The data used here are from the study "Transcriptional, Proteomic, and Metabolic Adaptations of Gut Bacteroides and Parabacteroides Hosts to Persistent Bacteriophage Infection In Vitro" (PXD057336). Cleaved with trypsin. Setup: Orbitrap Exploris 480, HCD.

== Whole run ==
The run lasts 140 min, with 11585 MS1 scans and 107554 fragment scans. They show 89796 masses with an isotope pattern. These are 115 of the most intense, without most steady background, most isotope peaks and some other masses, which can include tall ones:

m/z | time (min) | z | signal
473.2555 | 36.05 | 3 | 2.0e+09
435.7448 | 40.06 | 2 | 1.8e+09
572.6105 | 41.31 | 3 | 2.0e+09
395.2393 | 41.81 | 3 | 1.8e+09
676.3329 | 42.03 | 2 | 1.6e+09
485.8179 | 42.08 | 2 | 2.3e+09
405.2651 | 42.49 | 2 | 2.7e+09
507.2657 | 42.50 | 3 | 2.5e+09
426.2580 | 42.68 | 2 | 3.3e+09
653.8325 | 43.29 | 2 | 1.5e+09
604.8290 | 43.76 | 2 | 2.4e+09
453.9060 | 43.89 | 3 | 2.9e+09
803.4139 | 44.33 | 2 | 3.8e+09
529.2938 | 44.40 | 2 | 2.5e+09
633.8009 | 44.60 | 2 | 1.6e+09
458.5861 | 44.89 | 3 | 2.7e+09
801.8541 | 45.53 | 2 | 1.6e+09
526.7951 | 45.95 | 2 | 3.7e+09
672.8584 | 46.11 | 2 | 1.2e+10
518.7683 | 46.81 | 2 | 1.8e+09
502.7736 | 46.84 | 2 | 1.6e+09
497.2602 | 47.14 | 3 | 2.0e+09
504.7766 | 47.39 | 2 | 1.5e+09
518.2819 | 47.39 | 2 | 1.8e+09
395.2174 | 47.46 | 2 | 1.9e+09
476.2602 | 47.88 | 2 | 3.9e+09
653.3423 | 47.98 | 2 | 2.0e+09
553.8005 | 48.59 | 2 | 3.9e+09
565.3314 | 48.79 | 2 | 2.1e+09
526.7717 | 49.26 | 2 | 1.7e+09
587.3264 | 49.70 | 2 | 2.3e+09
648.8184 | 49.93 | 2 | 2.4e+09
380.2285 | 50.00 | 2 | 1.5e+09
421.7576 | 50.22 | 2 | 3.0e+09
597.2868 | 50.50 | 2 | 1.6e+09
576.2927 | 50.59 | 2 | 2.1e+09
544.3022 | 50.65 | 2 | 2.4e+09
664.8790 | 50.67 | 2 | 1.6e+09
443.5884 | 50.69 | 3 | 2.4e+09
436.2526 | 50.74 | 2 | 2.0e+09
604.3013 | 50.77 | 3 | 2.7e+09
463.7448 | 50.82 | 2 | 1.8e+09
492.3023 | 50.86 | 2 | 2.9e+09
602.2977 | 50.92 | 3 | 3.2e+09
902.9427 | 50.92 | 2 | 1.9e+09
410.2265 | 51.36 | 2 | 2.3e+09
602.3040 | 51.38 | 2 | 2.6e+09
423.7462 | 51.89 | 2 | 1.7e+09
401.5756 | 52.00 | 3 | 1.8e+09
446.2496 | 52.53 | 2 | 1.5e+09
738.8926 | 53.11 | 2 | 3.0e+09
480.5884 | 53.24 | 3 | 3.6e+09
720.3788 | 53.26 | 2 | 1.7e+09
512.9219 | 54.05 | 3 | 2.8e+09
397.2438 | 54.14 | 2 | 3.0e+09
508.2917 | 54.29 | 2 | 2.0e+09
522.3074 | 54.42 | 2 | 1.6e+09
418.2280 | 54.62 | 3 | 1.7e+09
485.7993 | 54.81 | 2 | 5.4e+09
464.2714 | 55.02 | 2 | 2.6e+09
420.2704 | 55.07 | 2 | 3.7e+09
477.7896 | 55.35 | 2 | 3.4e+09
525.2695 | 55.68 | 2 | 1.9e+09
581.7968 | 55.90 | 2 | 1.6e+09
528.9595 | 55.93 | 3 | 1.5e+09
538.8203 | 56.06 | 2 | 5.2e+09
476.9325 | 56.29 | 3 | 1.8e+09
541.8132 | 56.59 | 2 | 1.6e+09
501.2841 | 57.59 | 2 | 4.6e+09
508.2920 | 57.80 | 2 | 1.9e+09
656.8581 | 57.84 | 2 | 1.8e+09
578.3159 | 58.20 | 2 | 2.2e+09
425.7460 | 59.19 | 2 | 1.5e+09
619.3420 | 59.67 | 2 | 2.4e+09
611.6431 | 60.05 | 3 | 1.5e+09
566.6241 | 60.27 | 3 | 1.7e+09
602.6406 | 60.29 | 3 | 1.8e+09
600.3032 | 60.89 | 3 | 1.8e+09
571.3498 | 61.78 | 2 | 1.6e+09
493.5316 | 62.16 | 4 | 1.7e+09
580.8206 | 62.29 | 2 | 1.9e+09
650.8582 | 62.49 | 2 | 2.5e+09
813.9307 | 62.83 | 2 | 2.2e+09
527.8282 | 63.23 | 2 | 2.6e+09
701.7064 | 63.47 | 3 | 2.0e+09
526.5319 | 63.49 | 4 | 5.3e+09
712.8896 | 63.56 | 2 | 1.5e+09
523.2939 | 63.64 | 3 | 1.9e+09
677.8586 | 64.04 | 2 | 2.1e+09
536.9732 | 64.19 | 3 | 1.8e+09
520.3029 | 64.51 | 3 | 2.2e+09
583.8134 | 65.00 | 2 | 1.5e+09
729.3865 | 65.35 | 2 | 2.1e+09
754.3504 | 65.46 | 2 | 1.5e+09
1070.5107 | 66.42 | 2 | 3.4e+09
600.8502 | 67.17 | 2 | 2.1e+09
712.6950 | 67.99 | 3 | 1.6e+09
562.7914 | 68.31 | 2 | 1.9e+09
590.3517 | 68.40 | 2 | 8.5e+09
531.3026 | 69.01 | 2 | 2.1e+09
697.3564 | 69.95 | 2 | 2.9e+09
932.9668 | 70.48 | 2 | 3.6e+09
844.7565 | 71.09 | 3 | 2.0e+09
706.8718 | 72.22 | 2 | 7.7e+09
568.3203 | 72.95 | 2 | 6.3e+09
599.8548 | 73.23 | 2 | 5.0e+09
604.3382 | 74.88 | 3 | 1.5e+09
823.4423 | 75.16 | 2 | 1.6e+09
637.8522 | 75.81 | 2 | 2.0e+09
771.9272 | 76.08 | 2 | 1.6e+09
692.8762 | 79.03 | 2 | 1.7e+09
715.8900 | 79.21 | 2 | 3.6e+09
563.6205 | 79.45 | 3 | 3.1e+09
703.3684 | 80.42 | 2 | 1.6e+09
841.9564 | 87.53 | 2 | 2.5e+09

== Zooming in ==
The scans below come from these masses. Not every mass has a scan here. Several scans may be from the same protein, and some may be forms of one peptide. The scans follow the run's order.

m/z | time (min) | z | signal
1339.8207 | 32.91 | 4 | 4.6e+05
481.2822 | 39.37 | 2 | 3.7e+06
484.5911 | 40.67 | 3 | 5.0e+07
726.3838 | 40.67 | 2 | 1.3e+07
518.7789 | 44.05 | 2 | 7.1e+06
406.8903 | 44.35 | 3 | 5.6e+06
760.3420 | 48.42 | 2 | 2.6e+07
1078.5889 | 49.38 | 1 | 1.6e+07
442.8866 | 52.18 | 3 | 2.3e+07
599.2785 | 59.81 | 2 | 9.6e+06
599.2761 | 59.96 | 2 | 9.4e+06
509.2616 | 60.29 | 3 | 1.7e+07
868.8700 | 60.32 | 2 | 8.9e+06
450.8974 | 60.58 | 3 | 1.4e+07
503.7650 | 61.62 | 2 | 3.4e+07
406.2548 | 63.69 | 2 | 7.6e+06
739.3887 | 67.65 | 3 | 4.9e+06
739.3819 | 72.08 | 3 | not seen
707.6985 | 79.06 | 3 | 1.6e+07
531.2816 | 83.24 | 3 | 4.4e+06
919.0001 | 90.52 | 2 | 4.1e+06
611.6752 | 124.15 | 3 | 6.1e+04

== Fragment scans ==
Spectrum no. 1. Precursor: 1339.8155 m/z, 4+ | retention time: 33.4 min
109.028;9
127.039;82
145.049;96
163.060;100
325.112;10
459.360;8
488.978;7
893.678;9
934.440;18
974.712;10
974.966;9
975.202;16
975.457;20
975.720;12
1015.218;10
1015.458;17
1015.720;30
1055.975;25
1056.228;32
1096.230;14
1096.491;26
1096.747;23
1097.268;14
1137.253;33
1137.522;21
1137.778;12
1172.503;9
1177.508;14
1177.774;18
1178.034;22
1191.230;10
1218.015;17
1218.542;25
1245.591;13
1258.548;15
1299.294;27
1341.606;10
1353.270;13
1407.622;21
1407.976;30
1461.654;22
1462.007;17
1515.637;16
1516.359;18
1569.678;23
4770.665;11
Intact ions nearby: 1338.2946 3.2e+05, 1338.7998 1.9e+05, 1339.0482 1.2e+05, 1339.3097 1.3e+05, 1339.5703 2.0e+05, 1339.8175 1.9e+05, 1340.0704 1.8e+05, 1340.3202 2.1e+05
Peptide call: not identified

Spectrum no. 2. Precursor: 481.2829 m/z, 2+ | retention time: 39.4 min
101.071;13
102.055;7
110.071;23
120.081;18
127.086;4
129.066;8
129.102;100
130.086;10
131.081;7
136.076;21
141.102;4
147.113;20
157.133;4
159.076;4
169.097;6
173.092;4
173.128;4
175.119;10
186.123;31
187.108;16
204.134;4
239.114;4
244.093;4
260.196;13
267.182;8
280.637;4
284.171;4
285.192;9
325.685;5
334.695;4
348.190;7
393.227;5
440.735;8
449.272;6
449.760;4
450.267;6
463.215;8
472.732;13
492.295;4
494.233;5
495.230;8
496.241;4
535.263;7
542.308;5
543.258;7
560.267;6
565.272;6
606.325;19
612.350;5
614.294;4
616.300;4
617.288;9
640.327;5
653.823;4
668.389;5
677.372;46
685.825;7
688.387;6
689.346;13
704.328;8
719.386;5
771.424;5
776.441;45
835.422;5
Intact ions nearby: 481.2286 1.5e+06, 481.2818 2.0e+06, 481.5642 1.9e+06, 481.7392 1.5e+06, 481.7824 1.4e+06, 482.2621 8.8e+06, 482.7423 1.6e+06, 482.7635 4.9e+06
Peptide call: GKVANVAFR
Estimated confidence: 99%
Other contenders: none in contention
From: Diaminopimelate decarboxylase (lysA, A0AAQ0LU00, Bacteroides intestinalis)
Fragment matches: {"y6": 677.37, "y7": 776.44, "b2": 186.12, "imm(F)": 120.08, "y1": 175.12, "b3": 285.19, "b3-18": 267.18, "b2-17": 169.10, "y3": 393.23, "y4": 492.30}

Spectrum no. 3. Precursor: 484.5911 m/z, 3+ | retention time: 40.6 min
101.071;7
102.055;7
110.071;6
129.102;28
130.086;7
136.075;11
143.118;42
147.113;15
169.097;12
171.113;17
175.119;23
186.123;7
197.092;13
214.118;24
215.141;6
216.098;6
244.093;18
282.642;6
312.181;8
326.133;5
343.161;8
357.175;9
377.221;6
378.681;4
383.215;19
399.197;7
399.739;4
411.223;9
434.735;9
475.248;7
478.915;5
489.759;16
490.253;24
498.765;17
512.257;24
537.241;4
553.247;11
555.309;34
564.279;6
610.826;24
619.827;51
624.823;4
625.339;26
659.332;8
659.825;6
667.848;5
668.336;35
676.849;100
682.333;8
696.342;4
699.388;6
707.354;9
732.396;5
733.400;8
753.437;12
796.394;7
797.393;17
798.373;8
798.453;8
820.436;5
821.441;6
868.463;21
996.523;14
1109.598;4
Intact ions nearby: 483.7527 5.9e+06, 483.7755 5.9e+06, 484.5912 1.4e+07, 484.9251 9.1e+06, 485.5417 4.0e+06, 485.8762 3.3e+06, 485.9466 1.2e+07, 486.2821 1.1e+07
Peptide call: VNELQDKLEAHR
Estimated confidence: 99%
Other contenders: none in contention
From: Diaminopimelate decarboxylase (lysA, A0AAQ0LU00, Bacteroides intestinalis)
Fragment matches: {"y11^2+": 676.85, "y10^2+": 619.83, "y11-17^2+": 668.34, "y9^2+": 555.31, "y5": 625.34, "y8-17^2+": 490.25, "y4": 512.26, "b2": 214.12, "y10-18^2+": 610.83, "y1": 175.12, "y7": 868.46, "y3": 383.22, "internal NE": 244.09, "y8^2+": 498.77, "y8-18^2+": 489.76, "y8": 996.52, "b2-17": 197.09, "y6": 753.44, "internal NEL": 357.18, "y7^2+": 434.74, "b3": 343.16, "y2": 312.18, "imm(Q)": 101.07, "a2": 186.12, "imm(E)": 102.06, "imm(H)": 110.07, "y6^2+": 377.22, "internal NE-28": 216.10, "b3-17": 326.13, "parent-17^3+": 478.92, "y11-18^2+": 667.85, "y9": 1109.60}

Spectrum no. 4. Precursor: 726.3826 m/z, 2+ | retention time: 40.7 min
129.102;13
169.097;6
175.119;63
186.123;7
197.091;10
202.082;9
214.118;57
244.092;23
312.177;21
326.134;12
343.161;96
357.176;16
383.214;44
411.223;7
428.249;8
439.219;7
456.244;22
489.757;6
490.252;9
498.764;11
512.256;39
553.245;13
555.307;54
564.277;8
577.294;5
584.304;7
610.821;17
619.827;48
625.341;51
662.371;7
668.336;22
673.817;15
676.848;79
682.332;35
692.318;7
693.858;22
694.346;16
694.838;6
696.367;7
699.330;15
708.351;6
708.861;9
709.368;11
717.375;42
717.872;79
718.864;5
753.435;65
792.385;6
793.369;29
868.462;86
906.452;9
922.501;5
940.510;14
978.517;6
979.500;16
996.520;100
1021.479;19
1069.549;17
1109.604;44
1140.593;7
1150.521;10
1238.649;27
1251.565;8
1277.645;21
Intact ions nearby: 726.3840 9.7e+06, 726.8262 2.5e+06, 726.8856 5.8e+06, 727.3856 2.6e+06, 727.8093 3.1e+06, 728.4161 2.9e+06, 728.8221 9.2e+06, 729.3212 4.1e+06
The same neutral mass as scan 3, at another charge and at about the same time. Recurring here: scan 3's y6, y7, y8, y8^2+, y9, y9^2+, y10^2+ and y11^2+.
Peptide call: VNELQDKLEAHR
Estimated confidence: 99%
Other contenders: none in contention
From: Diaminopimelate decarboxylase (lysA, A0AAQ0LU00, Bacteroides intestinalis)
Fragment matches: {"y8": 996.52, "b3": 343.16, "y7": 868.46, "parent-17^2+": 717.87, "y11^2+": 676.85, "y6": 753.44, "y1": 175.12, "b2": 214.12, "y9^2+": 555.31, "y5": 625.34, "y10^2+": 619.83, "y9": 1109.60, "y3": 383.21, "parent-18^2+": 717.38, "y4": 512.26, "y10": 1238.65, "internal NE": 244.09, "b4": 456.24, "y11-17^2+": 668.34, "b11": 1277.65, "y2": 312.18, "y10-18^2+": 610.82, "b9": 1069.55, "y8-17": 979.50, "internal NEL": 357.18, "b6": 699.33, "b8": 940.51, "b3-17": 326.13, "y8^2+": 498.76, "b2-17": 197.09, "y8-17^2+": 490.25, "a4": 428.25, "b5": 584.30, "b4-17": 439.22, "b10": 1140.59, "a2": 186.12, "y8-18^2+": 489.76, "y8-18": 978.52, "b8-18": 922.50}

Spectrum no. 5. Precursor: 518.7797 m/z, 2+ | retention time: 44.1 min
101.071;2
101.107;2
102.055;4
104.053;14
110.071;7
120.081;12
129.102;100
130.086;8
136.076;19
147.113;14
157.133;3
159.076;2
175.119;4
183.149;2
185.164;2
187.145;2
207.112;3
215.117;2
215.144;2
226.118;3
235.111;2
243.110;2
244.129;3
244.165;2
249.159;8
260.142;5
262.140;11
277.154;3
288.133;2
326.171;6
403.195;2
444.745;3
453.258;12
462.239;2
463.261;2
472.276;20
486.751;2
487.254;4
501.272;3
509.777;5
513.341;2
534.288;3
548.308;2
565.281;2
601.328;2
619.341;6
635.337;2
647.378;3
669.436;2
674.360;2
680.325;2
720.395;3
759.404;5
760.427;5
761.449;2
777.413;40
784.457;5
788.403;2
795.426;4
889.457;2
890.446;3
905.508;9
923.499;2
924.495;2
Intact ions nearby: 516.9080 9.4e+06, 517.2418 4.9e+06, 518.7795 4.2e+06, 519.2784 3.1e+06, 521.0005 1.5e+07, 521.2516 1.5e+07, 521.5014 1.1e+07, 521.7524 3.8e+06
Peptide call: MKGTFPIDK
Estimated confidence: 99%
Other contenders: none in contention
From: Diaminopimelate decarboxylase (lysA, A0AAQ0LU00, Bacteroides intestinalis)
Fragment matches: {"y1-18": 129.10, "y7": 777.41, "y4": 472.28, "y1": 147.11, "imm(M)": 104.05, "y8^2+": 453.26, "imm(F)": 120.08, "y2": 262.14, "y8": 905.51, "y1-17": 130.09, "internal PID": 326.17, "y5": 619.34, "y7-18": 759.40, "b2": 260.14, "parent-18^2+": 509.78, "y8-17^2+": 444.75, "y6": 720.40, "y2-18": 244.13, "b8": 890.45, "b5": 565.28, "y5-18": 601.33, "imm(K)": 101.11, "internal GTFP": 403.20, "internal GT": 159.08}

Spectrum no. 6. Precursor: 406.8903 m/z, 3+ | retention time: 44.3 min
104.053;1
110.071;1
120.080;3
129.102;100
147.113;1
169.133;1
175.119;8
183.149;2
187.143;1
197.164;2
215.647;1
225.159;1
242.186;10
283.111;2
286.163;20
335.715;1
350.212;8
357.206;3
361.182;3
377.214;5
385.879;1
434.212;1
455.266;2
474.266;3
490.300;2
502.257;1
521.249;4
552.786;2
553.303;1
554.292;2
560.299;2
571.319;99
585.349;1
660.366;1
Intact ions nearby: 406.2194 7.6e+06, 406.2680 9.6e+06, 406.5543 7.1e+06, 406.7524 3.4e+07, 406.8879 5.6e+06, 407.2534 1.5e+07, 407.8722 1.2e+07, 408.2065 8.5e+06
Peptide call: VLRDTLSC[Carbamidomethyl]VR
Estimated confidence: 90%
Other contenders: none in contention
From: Diaminopimelate decarboxylase (lysA, A0AAQ0LU00, Bacteroides intestinalis)
Fragment matches: {"y1": 175.12, "y4": 521.25, "y9^2+": 560.30, "y3": 434.21}

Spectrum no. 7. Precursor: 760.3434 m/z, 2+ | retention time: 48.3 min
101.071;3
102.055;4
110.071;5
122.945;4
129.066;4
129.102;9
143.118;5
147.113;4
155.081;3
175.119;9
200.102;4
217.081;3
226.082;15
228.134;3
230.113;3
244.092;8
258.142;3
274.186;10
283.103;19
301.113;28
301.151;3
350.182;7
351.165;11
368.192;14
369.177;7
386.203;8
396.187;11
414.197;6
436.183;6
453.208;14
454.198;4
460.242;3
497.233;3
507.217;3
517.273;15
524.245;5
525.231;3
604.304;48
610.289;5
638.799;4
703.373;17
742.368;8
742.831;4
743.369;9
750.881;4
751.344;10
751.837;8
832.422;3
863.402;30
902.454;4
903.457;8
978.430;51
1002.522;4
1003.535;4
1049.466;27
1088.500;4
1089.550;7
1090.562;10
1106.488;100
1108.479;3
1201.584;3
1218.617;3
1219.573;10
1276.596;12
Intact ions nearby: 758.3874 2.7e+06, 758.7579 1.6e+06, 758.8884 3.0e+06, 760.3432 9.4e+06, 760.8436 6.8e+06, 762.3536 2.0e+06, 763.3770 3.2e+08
Peptide call: ENGLGADC[Carbamidomethyl]VSGGEVR
Estimated confidence: 99%
Other contenders: none in contention
From: Diaminopimelate decarboxylase (lysA, A0AAQ0LU00, Bacteroides intestinalis)
Fragment matches: {"y11": 1106.49, "y9": 978.43, "y6": 604.30, "y8": 863.40, "b3": 301.11, "y10": 1049.47, "b3-18": 283.10, "y7": 703.37, "y5": 517.27, "b2-18": 226.08, "b5-18": 453.21, "y13": 1276.60, "b4-18": 396.19, "parent-18^2+": 751.34, "y2": 274.19, "y12": 1219.57, "y1": 175.12, "parent-17^2+": 751.84, "y3-17": 386.20, "b2": 244.09, "b4": 414.20, "b6-18": 524.25, "y12^2+": 610.29, "y13^2+": 638.80, "internal GA": 129.07, "a1": 102.06, "internal GA-28": 101.07, "y10^2+": 525.23, "internal VSGG": 301.15, "internal GLG": 228.13}

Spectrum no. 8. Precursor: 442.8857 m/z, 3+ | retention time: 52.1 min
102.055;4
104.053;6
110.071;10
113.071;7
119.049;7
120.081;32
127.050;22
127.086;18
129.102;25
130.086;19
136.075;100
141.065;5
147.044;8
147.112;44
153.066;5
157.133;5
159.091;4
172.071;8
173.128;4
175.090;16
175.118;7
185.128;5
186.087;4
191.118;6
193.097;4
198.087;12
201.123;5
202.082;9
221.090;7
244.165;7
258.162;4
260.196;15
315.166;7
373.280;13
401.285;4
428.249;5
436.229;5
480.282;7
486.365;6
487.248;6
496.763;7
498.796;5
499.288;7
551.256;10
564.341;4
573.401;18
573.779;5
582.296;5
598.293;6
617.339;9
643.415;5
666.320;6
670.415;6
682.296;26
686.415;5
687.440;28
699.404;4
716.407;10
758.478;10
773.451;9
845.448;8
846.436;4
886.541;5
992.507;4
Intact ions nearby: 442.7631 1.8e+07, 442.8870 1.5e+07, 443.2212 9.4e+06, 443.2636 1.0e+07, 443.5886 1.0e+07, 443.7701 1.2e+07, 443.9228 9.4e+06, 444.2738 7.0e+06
Peptide call: YGNFEVHYAVK
Estimated confidence: 99%
Other contenders: none in contention
From: Diaminopimelate decarboxylase (lysA, A0AAQ0LU00, Bacteroides intestinalis)
Fragment matches: {"imm(Y)": 136.08, "y1": 147.11, "imm(F)": 120.08, "y1-18": 129.10, "y1-17": 130.09, "imm(H)": 110.07, "y6": 716.41, "y5": 617.34, "y7": 845.45, "b2": 221.09, "y8^2+": 496.76, "y4": 480.28, "y10^2+": 582.30, "y10-17^2+": 573.78, "a2": 193.10, "imm(E)": 102.06, "y8": 992.51}

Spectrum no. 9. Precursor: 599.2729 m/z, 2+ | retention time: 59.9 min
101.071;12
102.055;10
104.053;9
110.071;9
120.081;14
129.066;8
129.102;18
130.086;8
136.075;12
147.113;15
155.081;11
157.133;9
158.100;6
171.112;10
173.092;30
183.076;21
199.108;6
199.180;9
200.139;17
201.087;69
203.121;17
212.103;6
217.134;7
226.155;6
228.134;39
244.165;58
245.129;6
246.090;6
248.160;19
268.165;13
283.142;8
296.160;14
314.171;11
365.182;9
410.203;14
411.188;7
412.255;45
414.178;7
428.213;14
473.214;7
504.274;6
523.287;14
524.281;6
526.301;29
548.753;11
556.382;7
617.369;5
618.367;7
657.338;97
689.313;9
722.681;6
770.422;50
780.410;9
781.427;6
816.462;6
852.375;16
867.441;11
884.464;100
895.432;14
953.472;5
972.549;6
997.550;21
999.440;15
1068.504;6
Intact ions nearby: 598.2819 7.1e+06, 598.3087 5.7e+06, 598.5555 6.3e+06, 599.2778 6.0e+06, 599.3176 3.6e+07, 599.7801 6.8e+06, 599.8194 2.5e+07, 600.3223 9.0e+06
Peptide call: TPFYYYDTK
Estimated confidence: 90%
Other contenders: none in contention
From: Diaminopimelate decarboxylase (lysA, A0AAQ0LU00, Bacteroides intestinalis)
Fragment matches: {"y2": 248.16, "y1-18": 129.10, "y6": 852.38, "y1": 147.11, "y7": 999.44, "imm(F)": 120.08, "imm(Y)": 136.08, "y8^2+": 548.75, "a2": 171.11, "y5": 689.31, "y1-17": 130.09, "b2": 199.11}
Likely interfering peptide: EAINIMNPAPK, 2+, precursor 599.32. Ions: b2 201.09, y2 244.17, b3 314.17, y4 412.26, b4 428.21, y5 526.30, y6 657.34, y7 770.42, y8 884.46, y9 997.55

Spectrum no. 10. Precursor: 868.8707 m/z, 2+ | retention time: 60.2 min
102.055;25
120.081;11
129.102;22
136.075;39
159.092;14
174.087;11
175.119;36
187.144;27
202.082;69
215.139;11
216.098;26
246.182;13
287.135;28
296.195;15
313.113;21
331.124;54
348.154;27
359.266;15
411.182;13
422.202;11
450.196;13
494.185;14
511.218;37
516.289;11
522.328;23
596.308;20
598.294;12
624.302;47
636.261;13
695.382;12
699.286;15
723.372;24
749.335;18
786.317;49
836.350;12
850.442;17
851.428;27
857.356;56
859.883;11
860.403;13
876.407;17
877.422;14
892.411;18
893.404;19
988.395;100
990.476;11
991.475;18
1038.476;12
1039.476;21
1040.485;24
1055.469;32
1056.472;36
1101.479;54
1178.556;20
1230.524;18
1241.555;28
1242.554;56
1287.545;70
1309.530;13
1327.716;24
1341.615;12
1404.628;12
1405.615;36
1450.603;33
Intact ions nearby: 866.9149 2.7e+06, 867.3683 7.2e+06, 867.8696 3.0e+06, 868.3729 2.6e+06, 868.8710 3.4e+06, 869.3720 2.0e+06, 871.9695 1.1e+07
Peptide call: SAGAYGEIMASSYNC[Carbamidomethyl]R
Estimated confidence: 99%
Other contenders: none in contention
From: Diaminopimelate decarboxylase (lysA, A0AAQ0LU00, Bacteroides intestinalis)
Fragment matches: {"y8": 988.40, "y11": 1287.55, "y7": 857.36, "y9": 1101.48, "y6": 786.32, "imm(Y)": 136.08, "y1": 175.12, "y12": 1450.60, "b4": 287.14, "b3": 216.10, "imm(E)": 102.06, "y10": 1230.52, "y5": 699.29, "b7": 636.26, "b5": 450.20, "a5": 422.20}

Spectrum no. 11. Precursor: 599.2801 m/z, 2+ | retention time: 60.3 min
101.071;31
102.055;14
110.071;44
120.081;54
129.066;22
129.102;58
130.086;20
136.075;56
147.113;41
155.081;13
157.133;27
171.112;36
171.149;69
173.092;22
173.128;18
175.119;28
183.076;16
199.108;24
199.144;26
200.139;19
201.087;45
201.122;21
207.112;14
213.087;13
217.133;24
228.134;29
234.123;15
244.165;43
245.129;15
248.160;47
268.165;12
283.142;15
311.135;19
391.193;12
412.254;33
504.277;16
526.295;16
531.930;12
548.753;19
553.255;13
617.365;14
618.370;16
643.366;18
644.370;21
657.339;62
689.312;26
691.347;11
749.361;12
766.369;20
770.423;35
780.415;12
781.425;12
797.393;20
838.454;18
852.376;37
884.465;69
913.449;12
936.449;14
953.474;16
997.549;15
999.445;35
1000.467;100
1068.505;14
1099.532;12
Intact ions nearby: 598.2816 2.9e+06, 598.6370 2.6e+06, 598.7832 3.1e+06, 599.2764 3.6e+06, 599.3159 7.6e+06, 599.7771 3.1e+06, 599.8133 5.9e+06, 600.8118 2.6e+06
The same precursor as scan 9 and at about the same time. Recurring here: that scan's b2, y1, y2, y5, y6, y7 and y8^2+.
Peptide call: TPFYYYDTK
Estimated confidence: 90%
Other contenders: none in contention
From: Diaminopimelate decarboxylase (lysA, A0AAQ0LU00, Bacteroides intestinalis)
Fragment matches: {"y1-18": 129.10, "imm(Y)": 136.08, "imm(F)": 120.08, "y2": 248.16, "y1": 147.11, "y6": 852.38, "a2": 171.11, "y7": 999.45, "y5": 689.31, "b2": 199.11, "y1-17": 130.09, "y8^2+": 548.75}
Likely interfering peptide: EAINIMNPAPK, 2+, precursor 599.32. Ions: b2 201.09, y2 244.17, y4 412.25, y5 526.30, y6 657.34, y7 770.42, y8 884.47, y9 997.55

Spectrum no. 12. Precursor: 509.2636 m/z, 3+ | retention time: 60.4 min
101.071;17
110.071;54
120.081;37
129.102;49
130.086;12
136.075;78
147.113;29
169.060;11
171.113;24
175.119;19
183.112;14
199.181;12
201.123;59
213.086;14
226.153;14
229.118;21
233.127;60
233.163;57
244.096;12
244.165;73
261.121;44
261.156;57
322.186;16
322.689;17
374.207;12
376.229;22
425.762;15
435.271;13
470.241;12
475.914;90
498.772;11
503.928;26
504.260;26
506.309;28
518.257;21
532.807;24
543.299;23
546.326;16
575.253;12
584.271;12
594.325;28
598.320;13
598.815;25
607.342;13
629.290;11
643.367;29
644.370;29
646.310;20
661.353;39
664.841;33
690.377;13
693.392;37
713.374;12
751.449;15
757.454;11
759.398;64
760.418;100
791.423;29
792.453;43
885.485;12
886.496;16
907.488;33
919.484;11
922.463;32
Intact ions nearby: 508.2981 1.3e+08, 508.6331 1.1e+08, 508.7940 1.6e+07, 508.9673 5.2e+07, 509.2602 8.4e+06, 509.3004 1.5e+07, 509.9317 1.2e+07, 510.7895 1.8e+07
Peptide call: unidentified

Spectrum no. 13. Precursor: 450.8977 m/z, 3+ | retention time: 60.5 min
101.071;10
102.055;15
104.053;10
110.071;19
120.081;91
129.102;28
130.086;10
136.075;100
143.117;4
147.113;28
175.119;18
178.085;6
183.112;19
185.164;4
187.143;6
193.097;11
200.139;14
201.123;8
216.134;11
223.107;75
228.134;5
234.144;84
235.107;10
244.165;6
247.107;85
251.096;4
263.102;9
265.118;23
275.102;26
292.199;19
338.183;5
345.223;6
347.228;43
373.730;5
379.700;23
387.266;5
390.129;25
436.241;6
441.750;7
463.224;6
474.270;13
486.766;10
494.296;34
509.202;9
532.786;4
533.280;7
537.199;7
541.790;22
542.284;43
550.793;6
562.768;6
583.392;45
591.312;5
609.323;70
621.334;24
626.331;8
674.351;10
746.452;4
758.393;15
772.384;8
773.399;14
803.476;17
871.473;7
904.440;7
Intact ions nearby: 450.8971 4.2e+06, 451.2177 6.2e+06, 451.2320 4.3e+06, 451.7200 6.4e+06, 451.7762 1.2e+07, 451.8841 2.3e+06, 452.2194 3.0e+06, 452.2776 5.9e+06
Peptide call: SYQTLHFELGR
Estimated confidence: 99%
Other contenders: none in contention
From: Diaminopimelate decarboxylase (lysA, A0AAQ0LU00, Bacteroides intestinalis)
Fragment matches: {"imm(Y)": 136.08, "imm(F)": 120.08, "a2": 223.11, "y9-17^2+": 542.28, "y5": 621.33, "y6^2+": 379.70, "y9-18^2+": 541.79, "imm(H)": 110.07, "y1": 175.12, "y6": 758.39, "imm(E)": 102.06, "y4": 474.27, "imm(Q)": 101.07, "y8^2+": 486.77, "y7": 871.47, "y7^2+": 436.24, "y3": 345.22, "y9^2+": 550.79}
Likely interfering peptide: EYDFLSK, 2+, precursor 451.22. Ions: y1 147.11, y2 234.14, y3 347.23, y4 494.30, y5 609.32, y6 772.38

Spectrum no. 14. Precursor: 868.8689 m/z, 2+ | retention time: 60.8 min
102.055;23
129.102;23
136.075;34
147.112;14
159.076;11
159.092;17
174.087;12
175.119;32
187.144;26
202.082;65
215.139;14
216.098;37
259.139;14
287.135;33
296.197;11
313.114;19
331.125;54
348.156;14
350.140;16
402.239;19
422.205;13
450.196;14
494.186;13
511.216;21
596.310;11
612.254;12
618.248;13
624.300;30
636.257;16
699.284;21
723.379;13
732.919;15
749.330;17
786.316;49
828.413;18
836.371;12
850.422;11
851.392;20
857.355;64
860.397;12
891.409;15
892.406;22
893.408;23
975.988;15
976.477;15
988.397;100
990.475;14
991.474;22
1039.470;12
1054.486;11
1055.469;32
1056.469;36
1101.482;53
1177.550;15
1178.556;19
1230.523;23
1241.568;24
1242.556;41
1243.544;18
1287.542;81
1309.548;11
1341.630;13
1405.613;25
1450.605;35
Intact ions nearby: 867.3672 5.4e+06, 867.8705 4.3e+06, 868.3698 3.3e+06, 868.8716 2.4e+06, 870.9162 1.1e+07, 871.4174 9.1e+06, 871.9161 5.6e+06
The same precursor as scan 10. The peaks in common include scan 10's y5, y6, y7, y8, y9, y10, y11 and y12.
Peptide call: SAGAYGEIMASSYNC[Carbamidomethyl]R
Estimated confidence: 99%
Other contenders: none in contention
From: Diaminopimelate decarboxylase (lysA, A0AAQ0LU00, Bacteroides intestinalis)
Fragment matches: {"y8": 988.40, "y11": 1287.54, "y7": 857.36, "y9": 1101.48, "y6": 786.32, "b3": 216.10, "y12": 1450.61, "imm(Y)": 136.08, "b4": 287.14, "y1": 175.12, "y10": 1230.52, "imm(E)": 102.06, "y5": 699.28, "b7": 636.26, "a4": 259.14, "b5": 450.20, "b7-18": 618.25, "a5": 422.21, "y4": 612.25, "b2": 159.08}

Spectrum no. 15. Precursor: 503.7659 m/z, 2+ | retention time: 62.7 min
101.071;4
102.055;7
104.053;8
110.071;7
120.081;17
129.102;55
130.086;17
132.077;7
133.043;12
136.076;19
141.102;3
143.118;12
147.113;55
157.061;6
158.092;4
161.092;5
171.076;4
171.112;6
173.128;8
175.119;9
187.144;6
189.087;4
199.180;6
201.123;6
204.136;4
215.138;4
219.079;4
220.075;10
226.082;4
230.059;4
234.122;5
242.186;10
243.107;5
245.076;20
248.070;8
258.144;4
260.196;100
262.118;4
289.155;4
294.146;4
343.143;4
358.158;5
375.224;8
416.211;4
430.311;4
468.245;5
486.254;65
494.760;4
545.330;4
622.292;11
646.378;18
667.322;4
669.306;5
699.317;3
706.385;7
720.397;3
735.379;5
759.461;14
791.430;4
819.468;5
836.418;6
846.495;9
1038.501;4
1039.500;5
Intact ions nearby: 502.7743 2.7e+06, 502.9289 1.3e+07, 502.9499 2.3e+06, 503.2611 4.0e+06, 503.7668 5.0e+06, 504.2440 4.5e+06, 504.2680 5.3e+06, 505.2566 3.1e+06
Peptide call: no confident match

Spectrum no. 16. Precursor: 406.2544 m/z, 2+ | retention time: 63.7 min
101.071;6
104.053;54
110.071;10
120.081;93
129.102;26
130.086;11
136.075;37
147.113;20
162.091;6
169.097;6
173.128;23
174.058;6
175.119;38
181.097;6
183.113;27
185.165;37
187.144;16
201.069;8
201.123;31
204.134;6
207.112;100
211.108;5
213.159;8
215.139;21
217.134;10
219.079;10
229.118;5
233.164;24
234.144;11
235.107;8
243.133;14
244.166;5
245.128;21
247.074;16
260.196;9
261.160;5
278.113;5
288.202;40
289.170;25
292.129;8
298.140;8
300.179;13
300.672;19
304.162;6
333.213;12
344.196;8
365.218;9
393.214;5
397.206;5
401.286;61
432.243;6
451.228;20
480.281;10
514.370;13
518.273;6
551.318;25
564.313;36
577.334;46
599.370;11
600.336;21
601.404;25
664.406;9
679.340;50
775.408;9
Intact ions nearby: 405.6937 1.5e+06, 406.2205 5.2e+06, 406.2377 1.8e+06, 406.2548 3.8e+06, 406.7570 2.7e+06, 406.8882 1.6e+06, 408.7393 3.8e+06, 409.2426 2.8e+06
Peptide call: [Gln->pyro-Glu]-QVSLIIR
Estimated confidence: 50%
Other contenders: [Gln->pyro-Glu]-QVSILLR (50%)
Mass alone cannot separate the I and L versions.
From: DUF4248 domain-containing protein (DW712_06645, A0A412YD36, Bacteroides intestinalis)
Fragment matches (best match): {"y3": 401.29, "y2": 288.20, "y1": 175.12, "a2": 183.11, "y5": 601.40, "y4": 514.37, "b3": 298.14, "imm(Q)": 101.07, "b2": 211.11, "b4-18": 393.21}

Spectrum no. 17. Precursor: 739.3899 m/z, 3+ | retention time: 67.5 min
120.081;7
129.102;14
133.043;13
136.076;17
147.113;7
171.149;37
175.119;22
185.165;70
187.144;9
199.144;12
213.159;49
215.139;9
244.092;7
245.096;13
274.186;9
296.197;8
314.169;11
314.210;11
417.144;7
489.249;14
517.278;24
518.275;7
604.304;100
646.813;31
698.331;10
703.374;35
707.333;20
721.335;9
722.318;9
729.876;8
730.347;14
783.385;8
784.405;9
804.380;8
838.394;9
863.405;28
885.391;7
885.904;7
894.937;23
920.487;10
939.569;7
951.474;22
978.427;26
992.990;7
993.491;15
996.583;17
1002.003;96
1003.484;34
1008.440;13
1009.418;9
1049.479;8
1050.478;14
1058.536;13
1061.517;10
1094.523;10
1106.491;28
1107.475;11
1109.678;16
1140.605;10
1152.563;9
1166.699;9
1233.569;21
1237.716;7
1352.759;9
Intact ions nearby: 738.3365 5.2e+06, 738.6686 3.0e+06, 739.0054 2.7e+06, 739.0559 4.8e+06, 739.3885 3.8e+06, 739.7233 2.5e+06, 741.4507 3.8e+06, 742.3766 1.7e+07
Peptide call: VLTIIRENGLGADC[Carbamidomethyl]VSGGEVR selected as M+1
Estimated confidence: 99%
Other contenders: none in contention
From: Diaminopimelate decarboxylase (lysA, A0AAQ0LU00, Bacteroides intestinalis)
Fragment matches: {"y6": 604.30, "y19^2+": 1002.00, "a2": 185.17, "b2": 213.16, "y7": 703.37, "y8": 863.41, "y11": 1106.49, "y9": 978.43, "y5": 517.28, "y17^2+": 894.94, "y18^2+": 951.47, "y1": 175.12, "b9": 996.58, "b10": 1109.68, "y19-17^2+": 993.49, "y10 isotope": 1050.48, "imm(C(cam))": 133.04, "y20^2+": 1058.54, "b3": 314.21, "y2": 274.19, "b11": 1166.70, "internal LT-28": 187.14, "b13": 1352.76, "y16^2+": 838.39, "internal LT": 215.14, "y10": 1049.48, "b3-18": 296.20, "y19-18^2+": 992.99, "internal EN": 244.09, "b12": 1237.72, "b8": 939.57}

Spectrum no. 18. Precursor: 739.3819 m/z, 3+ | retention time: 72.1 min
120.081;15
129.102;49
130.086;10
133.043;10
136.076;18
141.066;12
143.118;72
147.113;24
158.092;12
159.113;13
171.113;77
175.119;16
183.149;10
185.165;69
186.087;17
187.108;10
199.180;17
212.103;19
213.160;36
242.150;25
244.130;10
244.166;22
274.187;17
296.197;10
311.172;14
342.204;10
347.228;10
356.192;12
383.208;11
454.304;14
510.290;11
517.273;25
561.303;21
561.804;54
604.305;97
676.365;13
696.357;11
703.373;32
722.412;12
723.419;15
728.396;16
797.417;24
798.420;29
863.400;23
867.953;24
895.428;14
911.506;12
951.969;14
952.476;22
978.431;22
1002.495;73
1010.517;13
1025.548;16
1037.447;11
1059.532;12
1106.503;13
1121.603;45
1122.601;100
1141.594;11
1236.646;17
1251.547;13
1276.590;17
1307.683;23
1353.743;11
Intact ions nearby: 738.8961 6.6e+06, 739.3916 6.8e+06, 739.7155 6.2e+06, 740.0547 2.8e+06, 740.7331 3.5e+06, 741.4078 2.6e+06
Against scan 7, this peptide measures about 696.45 Da heavier. Recurring here: scan 7's y1, y2, y5, y6, y7, y8, y9 and y13.
Peptide call: VLTIIREN[Deamidated]GLGADC[Carbamidomethyl]VSGGEVR
Estimated confidence: 95%
Other contenders: none in contention
From: Diaminopimelate decarboxylase (lysA, A0AAQ0LU00, Bacteroides intestinalis)
Fragment matches: {"y6": 604.31, "y19^2+": 1002.50, "a2": 185.17, "b2": 213.16, "y7": 703.37, "internal LGA": 242.15, "y5": 517.27, "y8": 863.40, "y9": 978.43, "y18^2+ isotope": 952.48, "y13": 1276.59, "y2": 274.19, "y1": 175.12, "y18^2+": 951.97, "y17^2+": 895.43, "y1-17": 158.09, "b13": 1353.74, "imm(C(cam))": 133.04, "b3-18": 296.20, "internal VSG": 244.13}

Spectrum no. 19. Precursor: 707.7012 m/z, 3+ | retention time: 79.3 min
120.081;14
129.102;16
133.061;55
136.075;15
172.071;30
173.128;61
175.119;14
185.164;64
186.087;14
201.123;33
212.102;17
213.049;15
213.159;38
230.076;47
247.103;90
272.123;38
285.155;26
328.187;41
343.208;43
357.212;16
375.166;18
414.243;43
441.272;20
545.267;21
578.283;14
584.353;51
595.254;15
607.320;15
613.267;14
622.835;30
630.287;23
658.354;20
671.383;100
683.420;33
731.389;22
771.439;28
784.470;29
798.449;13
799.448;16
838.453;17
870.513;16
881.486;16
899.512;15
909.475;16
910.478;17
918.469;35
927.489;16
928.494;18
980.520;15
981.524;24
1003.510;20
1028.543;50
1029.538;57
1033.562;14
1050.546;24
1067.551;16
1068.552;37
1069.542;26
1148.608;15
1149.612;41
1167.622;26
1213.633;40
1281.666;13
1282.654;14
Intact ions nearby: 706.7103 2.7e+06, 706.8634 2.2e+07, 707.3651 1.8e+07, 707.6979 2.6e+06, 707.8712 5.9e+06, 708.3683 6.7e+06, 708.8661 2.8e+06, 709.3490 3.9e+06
Peptide call: no peptide assigned

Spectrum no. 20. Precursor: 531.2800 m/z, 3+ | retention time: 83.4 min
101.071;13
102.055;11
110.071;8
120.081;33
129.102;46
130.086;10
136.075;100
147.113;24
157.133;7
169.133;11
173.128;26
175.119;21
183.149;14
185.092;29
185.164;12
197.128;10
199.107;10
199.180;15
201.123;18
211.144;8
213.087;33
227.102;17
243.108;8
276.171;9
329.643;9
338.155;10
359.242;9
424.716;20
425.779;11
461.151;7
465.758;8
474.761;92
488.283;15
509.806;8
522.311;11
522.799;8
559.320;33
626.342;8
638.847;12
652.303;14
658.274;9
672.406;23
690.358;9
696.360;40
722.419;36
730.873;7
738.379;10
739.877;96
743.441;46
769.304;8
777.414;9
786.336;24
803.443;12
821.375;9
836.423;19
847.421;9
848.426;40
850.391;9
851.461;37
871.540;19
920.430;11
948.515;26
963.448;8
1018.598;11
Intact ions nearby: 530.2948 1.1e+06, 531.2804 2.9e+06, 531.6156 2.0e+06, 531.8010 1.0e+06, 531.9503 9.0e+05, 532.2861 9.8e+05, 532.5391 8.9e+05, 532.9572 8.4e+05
Peptide call: LSDEEFKAIAEAIR
Estimated confidence: 99%
Other contenders: none in contention
From: HIT-like protein (BILFYP9_00648, A0A6N2RGM8, Bacteroides intestinalis)
Fragment matches: {"y13^2+": 739.88, "y7": 743.44, "y12^2+": 696.36, "imm(F)": 120.08, "y5": 559.32, "a2": 173.13, "y6": 672.41, "y1": 175.12, "y8": 871.54, "b2": 201.12, "y4": 488.28, "y11^2+": 638.85, "b8": 920.43, "imm(E)": 102.06, "y9": 1018.60, "y3": 359.24, "y9^2+": 509.81, "internal SDEE": 461.15, "y13-18^2+": 730.87}

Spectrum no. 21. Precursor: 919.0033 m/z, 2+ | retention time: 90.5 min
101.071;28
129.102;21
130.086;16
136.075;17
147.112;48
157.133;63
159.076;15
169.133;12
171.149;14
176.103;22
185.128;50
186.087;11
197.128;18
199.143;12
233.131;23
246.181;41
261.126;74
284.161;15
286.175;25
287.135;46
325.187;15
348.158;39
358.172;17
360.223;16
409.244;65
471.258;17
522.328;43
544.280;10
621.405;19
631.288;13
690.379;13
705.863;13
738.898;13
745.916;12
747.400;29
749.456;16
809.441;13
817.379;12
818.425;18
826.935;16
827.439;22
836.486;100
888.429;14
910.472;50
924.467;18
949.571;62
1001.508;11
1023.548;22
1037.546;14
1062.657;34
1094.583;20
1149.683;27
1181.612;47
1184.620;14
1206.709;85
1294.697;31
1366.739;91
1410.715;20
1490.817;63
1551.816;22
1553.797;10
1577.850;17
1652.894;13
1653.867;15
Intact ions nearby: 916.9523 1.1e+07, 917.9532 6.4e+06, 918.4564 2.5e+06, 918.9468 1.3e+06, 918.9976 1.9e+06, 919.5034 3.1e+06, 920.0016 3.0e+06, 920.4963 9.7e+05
Peptide call: AITGQC[Carbamidomethyl]GSLISQVLYVK
Estimated confidence: 90%
Other contenders: none in contention
From: Diaminopimelate decarboxylase (lysA, A0AAQ0LU00, Bacteroides intestinalis)
Fragment matches: {"y7": 836.49, "y12": 1366.74, "y11": 1206.71, "y3": 409.24, "a2": 157.13, "y8": 949.57, "b2": 185.13, "y1": 147.11, "internal TGQ": 287.14, "y4": 522.33, "y2": 246.18, "y9": 1062.66, "imm(Q)": 101.07, "y10": 1149.68, "b3": 286.18, "y14": 1551.82, "y15^2+ isotope": 827.44, "y1-18": 129.10, "y15-17^2+": 818.43, "imm(Y)": 136.08, "b5": 471.26, "y15^2+": 826.94, "y6": 749.46, "y1-17": 130.09, "internal TG": 159.08, "b4-18": 325.19, "b9": 888.43, "b6": 631.29, "y13-18^2+": 738.90, "b10": 1001.51, "internal GQ": 186.09}

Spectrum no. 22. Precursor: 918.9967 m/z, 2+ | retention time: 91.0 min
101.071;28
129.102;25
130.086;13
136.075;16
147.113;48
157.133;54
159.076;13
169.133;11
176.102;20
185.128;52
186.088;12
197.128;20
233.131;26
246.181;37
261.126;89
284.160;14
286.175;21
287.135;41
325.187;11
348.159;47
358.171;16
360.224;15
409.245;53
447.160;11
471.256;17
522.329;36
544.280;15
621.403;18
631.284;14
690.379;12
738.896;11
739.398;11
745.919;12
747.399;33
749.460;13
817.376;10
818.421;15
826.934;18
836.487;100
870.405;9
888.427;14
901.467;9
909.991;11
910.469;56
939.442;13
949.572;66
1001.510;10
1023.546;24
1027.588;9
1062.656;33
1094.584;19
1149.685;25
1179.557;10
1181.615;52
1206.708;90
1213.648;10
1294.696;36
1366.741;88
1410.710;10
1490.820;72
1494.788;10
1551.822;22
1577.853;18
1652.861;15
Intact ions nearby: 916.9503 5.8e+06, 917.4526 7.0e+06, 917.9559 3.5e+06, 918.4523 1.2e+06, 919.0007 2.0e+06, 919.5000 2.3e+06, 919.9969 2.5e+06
The same precursor as scan 21 and at about the same time. Shared peaks include scan 21's y7, y8, y9, y10, y11, y12, y14 and y15^2+.
Peptide call: AITGQC[Carbamidomethyl]GSLISQVLYVK
Estimated confidence: 99%
Other contenders: none in contention
From: Diaminopimelate decarboxylase (lysA, A0AAQ0LU00, Bacteroides intestinalis)
Fragment matches: {"y7": 836.49, "y11": 1206.71, "y12": 1366.74, "y8": 949.57, "a2": 157.13, "y3": 409.25, "b2": 185.13, "y1": 147.11, "internal TGQ": 287.14, "y2": 246.18, "y4": 522.33, "y9": 1062.66, "imm(Q)": 101.07, "y10": 1149.69, "y1-18": 129.10, "y14": 1551.82, "b3": 286.18, "y5": 621.40, "y15^2+": 826.93, "b5": 471.26, "imm(Y)": 136.08, "y15": 1652.86, "y15-17^2+": 818.42, "b6": 631.28, "b9": 888.43, "y1-17": 130.09, "y6": 749.46, "internal TG": 159.08, "internal GQ": 186.09, "y13-17^2+": 739.40, "y13-18^2+": 738.90, "b4-18": 325.19, "parent-18^2+": 909.99, "b10": 1001.51, "y13": 1494.79, "b9-18": 870.41}
Likely interfering peptide: M[Oxidation]LSPVLSALYGSSLQQK, 2+, precursor 919.49. Ions: b2 261.13, b3 348.16, b5 544.28, y6 690.38, y7 747.40, y8 910.47, y9 1023.55, y10 1094.58, y11 1181.62, y12 1294.70, y14 1490.82, y15 1577.85

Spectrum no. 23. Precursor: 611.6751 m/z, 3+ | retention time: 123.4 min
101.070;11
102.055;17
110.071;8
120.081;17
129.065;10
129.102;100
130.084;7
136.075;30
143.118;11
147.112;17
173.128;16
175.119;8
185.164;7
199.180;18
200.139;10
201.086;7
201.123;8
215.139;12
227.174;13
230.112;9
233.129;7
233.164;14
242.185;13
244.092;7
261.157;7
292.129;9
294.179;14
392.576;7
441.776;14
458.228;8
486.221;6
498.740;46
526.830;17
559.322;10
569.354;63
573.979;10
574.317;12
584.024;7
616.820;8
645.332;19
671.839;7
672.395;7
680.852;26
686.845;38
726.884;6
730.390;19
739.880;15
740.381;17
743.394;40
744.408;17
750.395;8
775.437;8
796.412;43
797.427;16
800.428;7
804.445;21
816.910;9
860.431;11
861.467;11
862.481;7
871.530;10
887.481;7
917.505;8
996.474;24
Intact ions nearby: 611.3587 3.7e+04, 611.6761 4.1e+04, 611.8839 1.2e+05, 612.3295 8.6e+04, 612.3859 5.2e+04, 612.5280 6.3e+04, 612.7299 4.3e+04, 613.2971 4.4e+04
Against scan 20, the neutral mass is about 241.19 Da heavier. Shared peaks include that scan's y1, y5, y6, y8 and y13^2+.
Peptide call: LKLSDEEFKAIAEAIR
Estimated confidence: 75%
Other contenders: something else (25%)
From: HIT-like protein (BILFYP9_00648, A0A6N2RGM8, Bacteroides intestinalis), if the peptide is right
Fragment matches: {"y14^2+": 796.41, "y13^2+ isotope": 740.38, "imm(E)": 102.06, "imm(F)": 120.08, "y13^2+": 739.88, "b2": 242.19, "y10^2+": 574.32, "y15^3+": 573.98, "y8": 871.53, "y5": 559.32, "y1": 175.12, "y6": 672.40}

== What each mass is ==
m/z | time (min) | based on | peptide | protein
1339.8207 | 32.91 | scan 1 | unknown | -
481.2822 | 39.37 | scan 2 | GKVANVAFR | lysA
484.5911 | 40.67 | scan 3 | VNELQDKLEAHR | lysA
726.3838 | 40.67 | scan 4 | VNELQDKLEAHR | lysA
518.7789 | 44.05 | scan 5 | MKGTFPIDK | lysA
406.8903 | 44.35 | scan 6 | VLRDTLSC[Carbamidomethyl]VR | lysA
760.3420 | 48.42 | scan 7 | ENGLGADC[Carbamidomethyl]VSGGEVR | lysA
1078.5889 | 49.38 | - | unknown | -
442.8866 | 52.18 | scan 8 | YGNFEVHYAVK | lysA
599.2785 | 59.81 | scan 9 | TPFYYYDTK | lysA
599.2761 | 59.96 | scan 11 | TPFYYYDTK | lysA
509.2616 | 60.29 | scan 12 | unknown | -
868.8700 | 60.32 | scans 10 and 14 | SAGAYGEIMASSYNC[Carbamidomethyl]R | lysA
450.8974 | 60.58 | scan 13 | SYQTLHFELGR | lysA
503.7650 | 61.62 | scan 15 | unknown | -
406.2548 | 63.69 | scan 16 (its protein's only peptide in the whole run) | [Gln->pyro-Glu]-QVSLIIR (I or L uncertain) | DUF4248 domain-containing protein (A0A412YD36) (rests on one peptide)
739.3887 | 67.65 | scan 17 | VLTIIRENGLGADC[Carbamidomethyl]VSGGEVR selected as M+1 | lysA
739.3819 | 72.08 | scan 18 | VLTIIREN[Deamidated]GLGADC[Carbamidomethyl]VSGGEVR | lysA
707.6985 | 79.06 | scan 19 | unknown | -
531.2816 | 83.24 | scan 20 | LSDEEFKAIAEAIR | HIT-like protein (A0A6N2RGM8)
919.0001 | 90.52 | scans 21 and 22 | AITGQC[Carbamidomethyl]GSLISQVLYVK | lysA
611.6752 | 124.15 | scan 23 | LKLSDEEFKAIAEAIR (uncertain) | HIT-like protein (A0A6N2RGM8), if the peptide is right

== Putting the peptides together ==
- Scans 2, 3, 4, 5, 6, 7, 8, 9, 10, 11, 13, 14, 17, 18, 21 and 22: 11 peptides of Diaminopimelate decarboxylase (lysA, A0AAQ0LU00, Bacteroides intestinalis). These scans cover residues 1-9, 15-33, 39-49, 56-76, 130-138, 206-217, 259-286 and 359-374 of its 386 residues.